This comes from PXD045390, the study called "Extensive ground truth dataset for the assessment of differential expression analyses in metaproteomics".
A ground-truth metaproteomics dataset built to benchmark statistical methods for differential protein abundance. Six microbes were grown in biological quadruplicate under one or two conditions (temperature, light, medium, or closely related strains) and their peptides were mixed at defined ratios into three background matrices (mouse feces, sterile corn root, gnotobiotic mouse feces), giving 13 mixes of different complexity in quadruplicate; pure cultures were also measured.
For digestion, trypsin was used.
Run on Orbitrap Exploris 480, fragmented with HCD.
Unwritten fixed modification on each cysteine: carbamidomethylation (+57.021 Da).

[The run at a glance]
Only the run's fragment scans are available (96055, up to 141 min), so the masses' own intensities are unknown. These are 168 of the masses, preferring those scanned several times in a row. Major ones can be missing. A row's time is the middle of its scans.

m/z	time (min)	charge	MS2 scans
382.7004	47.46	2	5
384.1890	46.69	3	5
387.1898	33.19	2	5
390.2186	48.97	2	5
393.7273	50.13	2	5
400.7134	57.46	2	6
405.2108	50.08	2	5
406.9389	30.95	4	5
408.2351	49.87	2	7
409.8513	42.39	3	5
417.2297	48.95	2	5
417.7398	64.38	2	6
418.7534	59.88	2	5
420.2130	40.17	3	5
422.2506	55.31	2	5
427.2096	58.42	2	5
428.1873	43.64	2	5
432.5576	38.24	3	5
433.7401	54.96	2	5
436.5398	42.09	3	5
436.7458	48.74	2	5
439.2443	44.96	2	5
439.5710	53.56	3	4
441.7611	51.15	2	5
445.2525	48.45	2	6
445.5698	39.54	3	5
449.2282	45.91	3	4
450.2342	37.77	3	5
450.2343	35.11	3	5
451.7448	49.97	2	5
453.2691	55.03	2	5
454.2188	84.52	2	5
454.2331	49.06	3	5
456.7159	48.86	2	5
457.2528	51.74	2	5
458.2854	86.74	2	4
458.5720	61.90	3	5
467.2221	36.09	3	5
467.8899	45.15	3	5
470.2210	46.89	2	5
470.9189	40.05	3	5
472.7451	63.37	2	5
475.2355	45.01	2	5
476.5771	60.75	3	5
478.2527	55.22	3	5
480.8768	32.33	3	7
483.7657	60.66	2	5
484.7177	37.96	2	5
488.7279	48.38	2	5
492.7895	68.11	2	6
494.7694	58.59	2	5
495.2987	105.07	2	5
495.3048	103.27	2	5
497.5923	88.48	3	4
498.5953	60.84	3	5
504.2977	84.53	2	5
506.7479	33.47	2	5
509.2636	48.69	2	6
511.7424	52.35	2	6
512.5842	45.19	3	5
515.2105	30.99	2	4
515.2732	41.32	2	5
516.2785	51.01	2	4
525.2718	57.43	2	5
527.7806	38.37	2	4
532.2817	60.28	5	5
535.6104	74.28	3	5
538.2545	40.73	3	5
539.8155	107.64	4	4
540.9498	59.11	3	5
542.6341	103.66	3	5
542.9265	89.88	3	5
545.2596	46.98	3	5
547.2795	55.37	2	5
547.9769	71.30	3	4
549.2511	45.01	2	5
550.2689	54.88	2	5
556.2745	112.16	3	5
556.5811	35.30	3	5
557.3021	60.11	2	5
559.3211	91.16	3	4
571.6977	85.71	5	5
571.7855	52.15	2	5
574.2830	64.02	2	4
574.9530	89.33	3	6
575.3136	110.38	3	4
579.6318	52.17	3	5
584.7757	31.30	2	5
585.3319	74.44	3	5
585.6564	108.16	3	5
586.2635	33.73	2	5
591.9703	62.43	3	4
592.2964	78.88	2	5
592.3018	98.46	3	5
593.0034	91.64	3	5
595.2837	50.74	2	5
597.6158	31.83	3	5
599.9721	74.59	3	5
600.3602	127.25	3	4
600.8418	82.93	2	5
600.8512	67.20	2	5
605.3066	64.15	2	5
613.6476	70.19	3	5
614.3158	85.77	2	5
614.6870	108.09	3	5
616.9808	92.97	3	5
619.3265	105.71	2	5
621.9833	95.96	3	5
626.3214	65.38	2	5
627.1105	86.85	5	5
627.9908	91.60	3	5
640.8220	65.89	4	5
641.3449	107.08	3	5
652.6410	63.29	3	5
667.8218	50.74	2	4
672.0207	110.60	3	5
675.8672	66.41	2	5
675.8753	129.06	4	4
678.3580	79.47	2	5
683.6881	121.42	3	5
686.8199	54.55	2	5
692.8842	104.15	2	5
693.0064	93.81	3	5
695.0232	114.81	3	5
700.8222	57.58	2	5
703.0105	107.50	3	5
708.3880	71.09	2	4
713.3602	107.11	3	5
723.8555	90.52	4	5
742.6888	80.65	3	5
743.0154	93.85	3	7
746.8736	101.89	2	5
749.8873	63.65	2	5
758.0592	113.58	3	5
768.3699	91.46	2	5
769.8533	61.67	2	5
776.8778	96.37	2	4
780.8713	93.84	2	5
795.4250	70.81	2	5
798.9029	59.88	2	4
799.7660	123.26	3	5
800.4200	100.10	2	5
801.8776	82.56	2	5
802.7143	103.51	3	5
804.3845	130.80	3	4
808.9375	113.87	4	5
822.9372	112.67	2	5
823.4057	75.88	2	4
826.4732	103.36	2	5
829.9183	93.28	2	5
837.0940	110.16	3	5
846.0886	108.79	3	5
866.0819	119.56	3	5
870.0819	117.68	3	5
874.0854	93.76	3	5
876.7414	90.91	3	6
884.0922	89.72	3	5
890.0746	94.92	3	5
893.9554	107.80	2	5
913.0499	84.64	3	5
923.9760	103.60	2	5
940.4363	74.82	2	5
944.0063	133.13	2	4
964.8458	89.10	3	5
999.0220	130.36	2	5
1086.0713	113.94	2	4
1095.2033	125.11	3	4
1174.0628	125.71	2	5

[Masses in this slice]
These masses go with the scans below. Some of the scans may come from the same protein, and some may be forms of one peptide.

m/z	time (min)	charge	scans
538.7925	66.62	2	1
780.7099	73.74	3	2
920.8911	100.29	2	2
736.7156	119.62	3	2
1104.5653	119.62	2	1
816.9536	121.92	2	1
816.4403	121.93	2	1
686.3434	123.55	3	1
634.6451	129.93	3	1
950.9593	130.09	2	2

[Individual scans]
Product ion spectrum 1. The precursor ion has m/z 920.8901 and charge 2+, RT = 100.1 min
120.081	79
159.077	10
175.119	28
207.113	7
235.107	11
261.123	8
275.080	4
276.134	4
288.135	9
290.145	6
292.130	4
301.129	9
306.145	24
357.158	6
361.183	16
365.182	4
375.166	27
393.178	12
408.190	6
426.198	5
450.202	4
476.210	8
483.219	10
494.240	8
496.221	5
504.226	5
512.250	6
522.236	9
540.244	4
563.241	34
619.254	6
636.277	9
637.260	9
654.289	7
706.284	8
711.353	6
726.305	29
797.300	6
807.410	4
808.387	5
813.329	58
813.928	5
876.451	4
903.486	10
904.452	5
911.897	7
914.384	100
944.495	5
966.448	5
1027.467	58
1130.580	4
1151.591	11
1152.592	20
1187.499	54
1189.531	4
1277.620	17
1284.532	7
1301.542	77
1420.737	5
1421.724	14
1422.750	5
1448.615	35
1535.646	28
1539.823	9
Peptide matches:
1. TGFSFNCLTSYSDADR (prob. 0.99)
What each peak is:
ion	m/z
y8	914.384
imm(F)	120.081
y11	1301.542
y7	813.329
y9	1027.467
y10	1187.499
y12	1448.615
y5	563.241
y6	726.305
y13	1535.646
y1	175.119
b4-H2O	375.166
b3	306.145
y3	361.183
b4	393.178
FS internal	235.107
b2	159.077
b3-H2O	288.135
b6-H2O	636.277
b6-NH3	637.260
b5-H2O	522.236
y4	476.210
b6	654.289
FS-CO internal	207.113
p-H2O^2	911.897
a5	512.250
y2	290.145
FSFN internal	496.221
b5	540.244
GFS internal	292.130
NC internal	275.080
a4	365.182

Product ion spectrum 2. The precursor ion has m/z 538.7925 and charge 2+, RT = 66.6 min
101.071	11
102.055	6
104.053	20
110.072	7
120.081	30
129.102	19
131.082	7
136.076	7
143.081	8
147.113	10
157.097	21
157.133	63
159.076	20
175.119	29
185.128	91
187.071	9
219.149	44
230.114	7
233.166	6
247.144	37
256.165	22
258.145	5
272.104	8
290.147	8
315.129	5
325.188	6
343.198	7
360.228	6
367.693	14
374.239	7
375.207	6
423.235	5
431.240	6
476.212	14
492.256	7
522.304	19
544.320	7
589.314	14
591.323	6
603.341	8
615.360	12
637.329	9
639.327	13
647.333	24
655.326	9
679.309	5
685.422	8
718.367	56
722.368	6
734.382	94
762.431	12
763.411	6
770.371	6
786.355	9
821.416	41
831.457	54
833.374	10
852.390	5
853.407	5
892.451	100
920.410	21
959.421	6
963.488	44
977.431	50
Peptide matches:
1. IAASPDVTFR (prob. 0.99)
What each peak is:
ion	m/z
y8	892.451
y6	734.382
b2	185.128
a2	157.133
y9	963.488
y7	821.416
imm(F)	120.081
y1	175.119
b3	256.165
AS internal	159.076
y4	522.304
y6^2	367.693
y5	637.329
AA internal	143.081
b4	343.198
AS-CO internal	131.082
AAS internal	230.114
b4-H2O	325.188
y3	423.235
Probable co-eluting peptide: VFLASADAGVK (2+), giving y1 147.113, b2 247.144, b3 360.228, y4 374.239, y7 647.333, y8 718.367, y9 831.457

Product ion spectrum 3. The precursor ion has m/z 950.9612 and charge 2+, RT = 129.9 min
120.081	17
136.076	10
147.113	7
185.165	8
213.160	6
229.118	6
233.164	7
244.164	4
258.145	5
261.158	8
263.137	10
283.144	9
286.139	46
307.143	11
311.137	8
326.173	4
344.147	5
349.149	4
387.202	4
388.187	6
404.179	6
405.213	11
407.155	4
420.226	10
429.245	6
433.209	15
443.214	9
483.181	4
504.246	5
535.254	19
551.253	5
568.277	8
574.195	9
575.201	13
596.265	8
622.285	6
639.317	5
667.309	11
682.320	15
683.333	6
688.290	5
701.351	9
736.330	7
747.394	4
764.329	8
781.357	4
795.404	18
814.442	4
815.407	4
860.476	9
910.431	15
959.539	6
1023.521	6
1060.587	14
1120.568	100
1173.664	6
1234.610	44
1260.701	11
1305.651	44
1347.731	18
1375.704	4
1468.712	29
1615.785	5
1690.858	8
Peptide matches:
1. GDLFYANPLDLFDLCK (prob. 0.99)
What each peak is:
ion	m/z
y9	1120.568
b3	286.139
y11	1305.651
y10	1234.610
y12	1468.712
y4	535.254
y6	795.404
imm(F)	120.081
b4	433.209
y5	682.320
y7	910.431
a4	405.213
b6	667.309
y2	307.143
y3	420.226
imm(Y)	136.076
FY-CO internal	283.144
PLDLFD internal	701.351
b5	596.265
LF internal	261.158
b7-NH3	764.329
a5	568.277
FY internal	311.137
LF-CO internal	233.164
y1	147.113
DL internal	229.118
y8	1023.521
a3	258.145
a6	639.317
y13	1615.785
YAN internal	349.149
PLD internal	326.173
b7	781.357

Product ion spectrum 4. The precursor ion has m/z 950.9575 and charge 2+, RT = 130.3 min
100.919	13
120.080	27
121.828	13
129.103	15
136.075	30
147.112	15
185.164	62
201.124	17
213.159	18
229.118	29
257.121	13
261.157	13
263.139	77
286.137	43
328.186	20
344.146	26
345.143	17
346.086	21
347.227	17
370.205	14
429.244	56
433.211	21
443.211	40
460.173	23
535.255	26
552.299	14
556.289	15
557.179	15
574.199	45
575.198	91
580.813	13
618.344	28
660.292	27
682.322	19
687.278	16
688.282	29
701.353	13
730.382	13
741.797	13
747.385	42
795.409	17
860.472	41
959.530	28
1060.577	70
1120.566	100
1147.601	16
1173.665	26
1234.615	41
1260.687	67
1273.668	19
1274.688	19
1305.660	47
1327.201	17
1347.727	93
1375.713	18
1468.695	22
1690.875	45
The same precursor as scan 3 and at about the same time. The peaks in common include that scan's y1, y4, y5, y6, y9, y10, y11 and y12.
Peptide matches:
1. GDLFYANPLDLFDLCK (prob. 0.99)
What each peak is:
ion	m/z
y9	1120.566
y11	1305.660
b3	286.137
y10	1234.615
imm(Y)	136.075
imm(F)	120.080
y4	535.255
y12	1468.695
b4	433.211
y5	682.322
y6	795.409
y1-H2O	129.103
y1	147.112
PLDLFD internal	701.353

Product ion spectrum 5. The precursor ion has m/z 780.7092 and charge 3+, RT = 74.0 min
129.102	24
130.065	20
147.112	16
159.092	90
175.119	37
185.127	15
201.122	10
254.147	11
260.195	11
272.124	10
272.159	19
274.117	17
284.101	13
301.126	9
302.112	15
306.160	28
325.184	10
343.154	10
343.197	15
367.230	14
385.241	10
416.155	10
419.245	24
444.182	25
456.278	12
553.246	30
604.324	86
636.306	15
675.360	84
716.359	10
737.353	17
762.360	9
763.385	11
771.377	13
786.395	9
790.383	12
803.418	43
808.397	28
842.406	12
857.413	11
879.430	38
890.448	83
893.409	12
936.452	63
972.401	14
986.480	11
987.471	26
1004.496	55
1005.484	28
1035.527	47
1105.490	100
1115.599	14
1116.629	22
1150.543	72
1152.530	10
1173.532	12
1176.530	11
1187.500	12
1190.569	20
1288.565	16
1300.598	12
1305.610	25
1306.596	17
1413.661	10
Peptide matches:
1. IAEHGQTAAGVDWNSQAGQIMR (prob. 0.99)
What each peak is:
ion	m/z
y21-NH3^2	1105.490
imm(W)	159.092
y5	604.324
y6	675.360
y8	890.448
b12	1150.543
b10	936.452
y9	1004.496
b11	1035.527
y7	803.418
b9	879.430
y1	175.119
y2	306.160
y19-NH3^2	1005.484
b8	808.397
y9-NH3	987.471
y11	1305.610
y3	419.245
y10	1190.569
b7	737.353
DW-CO internal	274.117
y11-NH3	1288.565
b6	636.306
DW internal	302.112
b2	185.127
y10-NH3	1173.532
b8-H2O	790.383
y9-H2O	986.480
GVD internal	272.124
DWN internal	416.155
y7-NH3	786.395

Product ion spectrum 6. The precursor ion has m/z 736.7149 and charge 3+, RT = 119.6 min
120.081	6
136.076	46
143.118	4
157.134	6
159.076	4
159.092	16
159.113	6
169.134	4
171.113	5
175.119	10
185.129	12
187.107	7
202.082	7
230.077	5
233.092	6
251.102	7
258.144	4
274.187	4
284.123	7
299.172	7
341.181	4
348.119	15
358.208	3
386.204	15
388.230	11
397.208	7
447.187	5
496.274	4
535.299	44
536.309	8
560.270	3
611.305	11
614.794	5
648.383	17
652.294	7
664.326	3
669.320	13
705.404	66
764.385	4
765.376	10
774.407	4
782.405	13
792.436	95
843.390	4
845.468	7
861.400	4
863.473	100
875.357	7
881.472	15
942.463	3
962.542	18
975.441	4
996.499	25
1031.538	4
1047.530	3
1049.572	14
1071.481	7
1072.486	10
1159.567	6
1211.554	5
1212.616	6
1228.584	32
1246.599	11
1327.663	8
Peptide matches:
1. LANSPGEIVDYSVASGIFNVR (prob. 0.99)
What each peak is:
ion	m/z
y8	863.473
y7	792.436
y6	705.404
imm(Y)	136.076
y4	535.299
b12-H2O	1228.584
b10	996.499
y9	962.542
y5	648.383
b4	386.204
b9	881.472
y10	1049.572
b7	669.320
b8	782.405
b2	185.129
PGEIVD internal	611.305
b12	1246.599
y3	388.230
b8-NH3	765.376
y1	175.119
y12	1327.663
PGE internal	284.123
y8-H2O	845.468
NS internal	202.082
SV internal	187.107
PGEI internal	397.208
b3	299.172
YS internal	251.102
b7-NH3	652.294
a2	157.134
b11	1159.567
YS-H2O internal	233.092
imm(F)	120.081
SV-CO internal	159.113
VA internal	171.113
VA-CO internal	143.118
PGEIV internal	496.274
AS internal	159.076
SVA internal	258.144
y2	274.187
a4	358.208

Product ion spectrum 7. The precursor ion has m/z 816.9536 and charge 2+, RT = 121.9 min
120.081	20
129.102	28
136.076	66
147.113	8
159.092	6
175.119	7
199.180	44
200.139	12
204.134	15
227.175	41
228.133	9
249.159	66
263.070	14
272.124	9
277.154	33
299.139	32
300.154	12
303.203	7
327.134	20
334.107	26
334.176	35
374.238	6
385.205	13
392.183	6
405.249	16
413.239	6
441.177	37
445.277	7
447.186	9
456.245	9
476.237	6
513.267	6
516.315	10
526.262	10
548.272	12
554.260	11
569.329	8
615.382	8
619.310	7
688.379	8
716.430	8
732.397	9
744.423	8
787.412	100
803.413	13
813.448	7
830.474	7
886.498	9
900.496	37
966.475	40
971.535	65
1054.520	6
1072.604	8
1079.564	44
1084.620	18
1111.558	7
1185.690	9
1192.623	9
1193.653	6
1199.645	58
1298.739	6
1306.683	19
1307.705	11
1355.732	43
Peptide matches:
1. YIGVDIALPMIEAAR via the M+1 peak (prob. 0.90)
What each peak is:
ion	m/z
y7	787.412
a2	249.159
imm(Y)	136.076
y9	971.535
y11	1199.645
y13	1355.732
y8	900.496
b3	334.176
b2	277.154
y10	1084.620
y7-H2O^2	385.205
DIA internal	300.154
b5	548.272
b7	732.397
GVD internal	272.124
y1	175.119
DIAL internal	413.239

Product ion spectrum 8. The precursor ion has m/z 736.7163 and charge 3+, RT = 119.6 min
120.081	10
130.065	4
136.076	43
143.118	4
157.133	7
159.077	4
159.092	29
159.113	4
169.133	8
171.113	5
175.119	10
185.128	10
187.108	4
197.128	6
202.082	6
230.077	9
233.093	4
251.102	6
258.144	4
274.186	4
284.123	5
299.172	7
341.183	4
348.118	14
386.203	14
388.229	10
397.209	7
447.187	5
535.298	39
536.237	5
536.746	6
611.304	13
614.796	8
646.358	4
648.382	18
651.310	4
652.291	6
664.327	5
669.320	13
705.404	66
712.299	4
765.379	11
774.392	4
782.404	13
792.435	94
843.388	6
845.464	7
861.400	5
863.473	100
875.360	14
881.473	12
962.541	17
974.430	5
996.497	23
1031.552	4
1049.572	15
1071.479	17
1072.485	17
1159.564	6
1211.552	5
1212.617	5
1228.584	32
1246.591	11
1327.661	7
The same precursor as scan 6 and at about the same time. Shared peaks include that scan's y4, y5, y6, y7, y8, y9, y10 and y12.
Peptide matches:
1. LANSPGEIVDYSVASGIFNVR (prob. 0.99)
What each peak is:
ion	m/z
y8	863.473
y7	792.435
y6	705.404
imm(Y)	136.076
y4	535.298
b12-H2O	1228.584
b10	996.497
y5	648.382
y9	962.541
y10	1049.572
b4	386.203
PGEIVD internal	611.304
b8	782.404
b7	669.320
b9	881.473
b8-NH3	765.379
b12	1246.591
y1	175.119
y3	388.229
b2	185.128
imm(F)	120.081
y12	1327.661
b3	299.172
a2	157.133
y8-H2O	845.464
PGEI internal	397.209
b11	1159.564
b7-NH3	652.291
YS internal	251.102
NS internal	202.082
PGE internal	284.123
VA internal	171.113
YS-H2O internal	233.093
SV-CO internal	159.113
y2	274.186
VA-CO internal	143.118
b7-H2O	651.310
AS internal	159.077
SVA internal	258.144
SV internal	187.108
Probable co-eluting peptide: DNFQIEDSWPVYCEEFK (3+), giving b2 230.077, y5 712.299, y6 875.360, y7 974.430, y8 1071.479

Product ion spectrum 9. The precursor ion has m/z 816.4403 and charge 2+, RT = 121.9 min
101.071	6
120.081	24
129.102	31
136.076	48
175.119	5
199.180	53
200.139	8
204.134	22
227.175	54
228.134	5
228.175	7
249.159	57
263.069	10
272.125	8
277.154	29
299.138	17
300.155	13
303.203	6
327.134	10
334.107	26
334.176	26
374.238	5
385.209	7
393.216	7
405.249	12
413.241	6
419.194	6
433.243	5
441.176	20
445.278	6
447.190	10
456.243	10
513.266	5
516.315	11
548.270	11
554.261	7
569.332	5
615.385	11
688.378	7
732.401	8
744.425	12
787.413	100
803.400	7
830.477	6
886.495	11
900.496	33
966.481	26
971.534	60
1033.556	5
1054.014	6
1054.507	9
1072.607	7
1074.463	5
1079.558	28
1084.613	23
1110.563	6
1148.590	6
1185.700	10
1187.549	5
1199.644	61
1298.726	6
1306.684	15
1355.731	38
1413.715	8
Peptide matches:
1. YIGVDIALPMIEAAR (prob. 0.99)
What each peak is:
ion	m/z
y7	787.413
y11	1199.644
y9	971.534
a2	249.159
imm(Y)	136.076
y13	1355.731
y8	900.496
b2	277.154
b3	334.176
y10	1084.613
DIA internal	300.155
a4	405.249
b5	548.270
GVD internal	272.125
IGVD internal	385.209
DIAL internal	413.241
y1	175.119
b4	433.243
Probable co-eluting peptide: LLLGEGVEKEETDFAAEVAAAVKG (3+), giving y2 204.134, b2 227.175, y3 303.203, y4 374.238, y5 445.278, y6 516.315, y7 615.385, y8 744.425, y10 886.495, y12 1148.590, b13 1413.715

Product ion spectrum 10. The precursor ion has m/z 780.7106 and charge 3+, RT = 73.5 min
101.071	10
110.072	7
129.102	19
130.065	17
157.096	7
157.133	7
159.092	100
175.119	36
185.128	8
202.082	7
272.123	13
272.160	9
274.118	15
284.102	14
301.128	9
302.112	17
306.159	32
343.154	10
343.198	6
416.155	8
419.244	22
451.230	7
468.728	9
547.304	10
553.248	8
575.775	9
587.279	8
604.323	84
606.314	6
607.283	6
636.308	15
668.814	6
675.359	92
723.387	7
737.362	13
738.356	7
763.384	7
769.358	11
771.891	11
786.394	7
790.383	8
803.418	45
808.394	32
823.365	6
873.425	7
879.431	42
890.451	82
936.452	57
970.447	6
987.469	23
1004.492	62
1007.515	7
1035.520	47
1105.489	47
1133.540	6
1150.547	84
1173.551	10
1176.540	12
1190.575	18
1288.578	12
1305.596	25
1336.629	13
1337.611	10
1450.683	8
Same precursor as scan 5 and at about the same time. Recurring here: that scan's y3, y5, y6, y7, y8, y9, y10 and y11.
Peptide matches:
1. IAEHGQTAAGVDWNSQAGQIMR (prob. 0.99)
What each peak is:
ion	m/z
imm(W)	159.092
y6	675.359
b12	1150.547
y5	604.323
y8	890.451
y9	1004.492
b10	936.452
b11	1035.520
y7	803.418
b9	879.431
y1	175.119
b8	808.394
y2	306.159
y11	1305.596
y9-NH3	987.469
y3	419.244
GV-CO internal	129.102
y10	1190.575
DW internal	302.112
DW-CO internal	274.118
b6	636.308
b7	737.362
b13	1336.629
GVD internal	272.123
y11-NH3	1288.578
b15^2	769.358
y4	547.304
y10-NH3	1173.551
imm(Q)	101.071
b10^2	468.728
b12^2	575.775
WN internal	301.128
b8-H2O	790.383
y10-NH3^2	587.279
b2	185.128
DWN internal	416.155
b14	1450.683
GV internal	157.096
b4	451.230
a2	157.133
imm(H)	110.072
y8-NH3	873.425
NS internal	202.082
y7-NH3	786.394
b13^2	668.814

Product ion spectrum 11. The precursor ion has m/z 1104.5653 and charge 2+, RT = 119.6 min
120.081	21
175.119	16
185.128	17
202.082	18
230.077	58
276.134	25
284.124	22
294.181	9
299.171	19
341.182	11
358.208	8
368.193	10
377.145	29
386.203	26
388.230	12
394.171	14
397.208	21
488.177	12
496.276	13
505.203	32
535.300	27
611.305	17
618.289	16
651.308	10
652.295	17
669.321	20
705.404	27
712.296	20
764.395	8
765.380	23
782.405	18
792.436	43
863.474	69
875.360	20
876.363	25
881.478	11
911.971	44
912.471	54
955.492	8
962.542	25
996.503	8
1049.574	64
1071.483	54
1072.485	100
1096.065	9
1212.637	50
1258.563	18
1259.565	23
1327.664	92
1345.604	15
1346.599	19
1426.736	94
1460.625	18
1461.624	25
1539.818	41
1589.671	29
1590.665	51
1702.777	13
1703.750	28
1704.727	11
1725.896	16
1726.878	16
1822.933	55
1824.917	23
Same neutral mass as scan 6, at another charge and at about the same time. Shared peaks include that scan's y3, y4, y6, y7, y8, y9, y10 and y12.
Peptide matches:
1. LANSPGEIVDYSVASGIFNVR (prob. 0.99)
What each peak is:
ion	m/z
y13	1426.736
y12	1327.664
y8	863.474
y10	1049.574
y17	1822.933
y17^2 iso1	912.471
y11	1212.637
y17^2	911.971
y7	792.436
y14	1539.818
y6	705.404
y4	535.300
b4	386.203
y9	962.542
b8-NH3	765.380
PGE internal	284.124
imm(F)	120.081
PGEI internal	397.208
b7	669.321
b3	299.171
NS internal	202.082
b8	782.405
b2	185.128
b7-NH3	652.295
PGEIVD internal	611.305
y1	175.119
y16	1725.896
PGEIV internal	496.276
y3	388.230
b9	881.478
b4-H2O	368.193
b7-H2O	651.308
p-NH3^2	1096.065
y18^2	955.492
b8-H2O	764.395
a4	358.208
b10	996.503
Probable co-eluting peptide: DNFQIEDSWPVYCEEFK (2+), giving b2 230.077, y2 294.181, b3 377.145, b4 505.203, b5 618.289, y5 712.296, y6 875.360, y8 1071.483

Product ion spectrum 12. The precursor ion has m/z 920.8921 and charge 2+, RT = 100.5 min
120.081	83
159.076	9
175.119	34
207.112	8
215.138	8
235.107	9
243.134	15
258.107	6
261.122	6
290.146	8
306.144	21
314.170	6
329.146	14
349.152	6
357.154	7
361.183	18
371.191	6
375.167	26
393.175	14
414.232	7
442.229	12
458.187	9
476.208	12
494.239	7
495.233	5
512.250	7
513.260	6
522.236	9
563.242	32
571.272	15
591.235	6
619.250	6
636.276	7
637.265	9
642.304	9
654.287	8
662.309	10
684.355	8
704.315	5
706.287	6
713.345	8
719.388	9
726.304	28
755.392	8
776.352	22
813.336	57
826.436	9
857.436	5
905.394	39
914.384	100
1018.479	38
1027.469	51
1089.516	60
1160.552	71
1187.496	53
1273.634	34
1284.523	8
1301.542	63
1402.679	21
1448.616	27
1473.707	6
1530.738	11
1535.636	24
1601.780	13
The same precursor as scan 1 and at about the same time. Shared peaks include that scan's y6, y7, y8, y9, y10, y11, y12 and y13.
Peptide matches:
1. TGFSFNCLTSYSDADR (prob. 0.99)
What each peak is:
ion	m/z
y8	914.384
imm(F)	120.081
y11	1301.542
y7	813.336
y10	1187.496
y9	1027.469
y1	175.119
y5	563.242
y6	726.304
y12	1448.616
b4-H2O	375.167
y13	1535.636
b3	306.144
y3	361.183
b4	393.175
y4	476.208
b6-NH3	637.265
FS internal	235.107
b5-H2O	522.236
b2	159.076
LT internal	215.138
FS-CO internal	207.112
b6	654.287
y11-NH3	1284.523
y2	290.146
b6-H2O	636.276
SFN internal	349.152

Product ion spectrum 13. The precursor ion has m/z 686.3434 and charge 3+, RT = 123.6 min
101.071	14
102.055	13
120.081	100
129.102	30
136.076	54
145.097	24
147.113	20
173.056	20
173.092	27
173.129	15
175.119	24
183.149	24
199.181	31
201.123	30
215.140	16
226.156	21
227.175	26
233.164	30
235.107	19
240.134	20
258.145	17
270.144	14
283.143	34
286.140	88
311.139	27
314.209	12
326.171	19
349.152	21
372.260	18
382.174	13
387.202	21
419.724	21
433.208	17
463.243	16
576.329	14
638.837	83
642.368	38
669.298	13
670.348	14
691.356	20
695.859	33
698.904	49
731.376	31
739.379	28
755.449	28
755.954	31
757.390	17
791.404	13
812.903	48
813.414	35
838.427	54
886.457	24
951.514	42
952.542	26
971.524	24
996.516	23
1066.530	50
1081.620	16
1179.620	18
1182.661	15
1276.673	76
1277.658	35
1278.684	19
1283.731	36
Compared with scan 3, the neutral mass is about 156.10 Da heavier. The peaks in common include scan 3's b3 and b4. Moved by the same mass: scan 3's y2 to 463.243 (y3 here), y3 to 576.329 (y4 here), y4 to 691.356 (y5 here), y5 to 838.427 (y6 here), y6 to 951.514 (y7 here).
Peptide matches:
1. GDLFYANPLDLFDLCKR (prob. 0.99)
What each peak is:
ion	m/z
imm(F)	120.081
b3	286.140
y10^2	638.837
y10	1276.673
imm(Y)	136.076
y6	838.427
y8	1066.530
y13^2	812.903
y7	951.514
FY-CO internal	283.143
y11^2	695.859
y12^2	731.376
FY internal	311.139
y14^2	886.457
y1	175.119
YAN internal	349.152
y5	691.356
b2	173.056
PLD internal	326.171
YA internal	235.107
y9	1179.620
b4	433.208
a3	258.145
y3	463.243
y4	576.329
FYA internal	382.174

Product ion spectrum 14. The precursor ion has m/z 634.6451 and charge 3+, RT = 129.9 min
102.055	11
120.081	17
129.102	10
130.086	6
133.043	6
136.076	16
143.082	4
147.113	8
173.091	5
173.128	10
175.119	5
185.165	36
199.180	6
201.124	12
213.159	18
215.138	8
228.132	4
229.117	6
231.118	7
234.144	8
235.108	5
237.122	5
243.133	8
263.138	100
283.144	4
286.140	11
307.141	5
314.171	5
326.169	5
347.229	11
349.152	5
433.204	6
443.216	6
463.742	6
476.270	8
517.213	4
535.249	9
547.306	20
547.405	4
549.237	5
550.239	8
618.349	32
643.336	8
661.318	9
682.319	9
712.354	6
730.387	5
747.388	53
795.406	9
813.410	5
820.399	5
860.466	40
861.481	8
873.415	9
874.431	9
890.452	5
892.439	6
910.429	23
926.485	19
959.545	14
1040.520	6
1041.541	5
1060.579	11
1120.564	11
Peptide matches:
1. GDLFYANPLDLFDLCK via the M+1 peak (prob. 0.98)
What each peak is:
ion	m/z
y7	910.429
imm(F)	120.081
imm(Y)	136.076
b3	286.140
y9	1120.564
y1-H2O	129.102
y5	682.319
y4	535.249
y6	795.406
y1	147.113
y1-NH3	130.086
imm(C(cam))	133.043
b4	433.204
y2	307.141

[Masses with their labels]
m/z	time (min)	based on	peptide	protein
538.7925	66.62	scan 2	IAASPDVTFR	Methyltransferase domain-containing protein (Q1ML60)
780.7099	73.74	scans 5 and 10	IAEHGQTAAGVDWNSQAGQIMR	Methyltransferase domain-containing protein (Q1ML60)
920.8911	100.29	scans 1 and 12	TGFSFNCLTSYSDADR	Methyltransferase domain-containing protein (Q1ML60)
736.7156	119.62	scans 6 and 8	LANSPGEIVDYSVASGIFNVR	Methyltransferase domain-containing protein (Q1ML60)
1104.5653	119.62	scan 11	LANSPGEIVDYSVASGIFNVR	Methyltransferase domain-containing protein (Q1ML60)
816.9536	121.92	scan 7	YIGVDIALPMIEAAR via the M+1 peak	Methyltransferase domain-containing protein (Q1ML60)
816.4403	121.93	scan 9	YIGVDIALPMIEAAR	Methyltransferase domain-containing protein (Q1ML60)
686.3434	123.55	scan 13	GDLFYANPLDLFDLCKR	Methyltransferase domain-containing protein (Q1ML60)
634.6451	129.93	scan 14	GDLFYANPLDLFDLCK via the M+1 peak	Methyltransferase domain-containing protein (Q1ML60)
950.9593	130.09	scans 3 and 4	GDLFYANPLDLFDLCK	Methyltransferase domain-containing protein (Q1ML60)

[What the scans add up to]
- Scans 1, 2, 3, 4, 5, 6, 7, 8, 9, 10, 11, 12, 13 and 14: 7 peptides of Methyltransferase domain-containing protein (RL0800, Q1ML60, Rhizobium johnstonii). These scans cover residues 9-30, 69-83, 86-116, 141-156 and 159-175 of its 198 residues.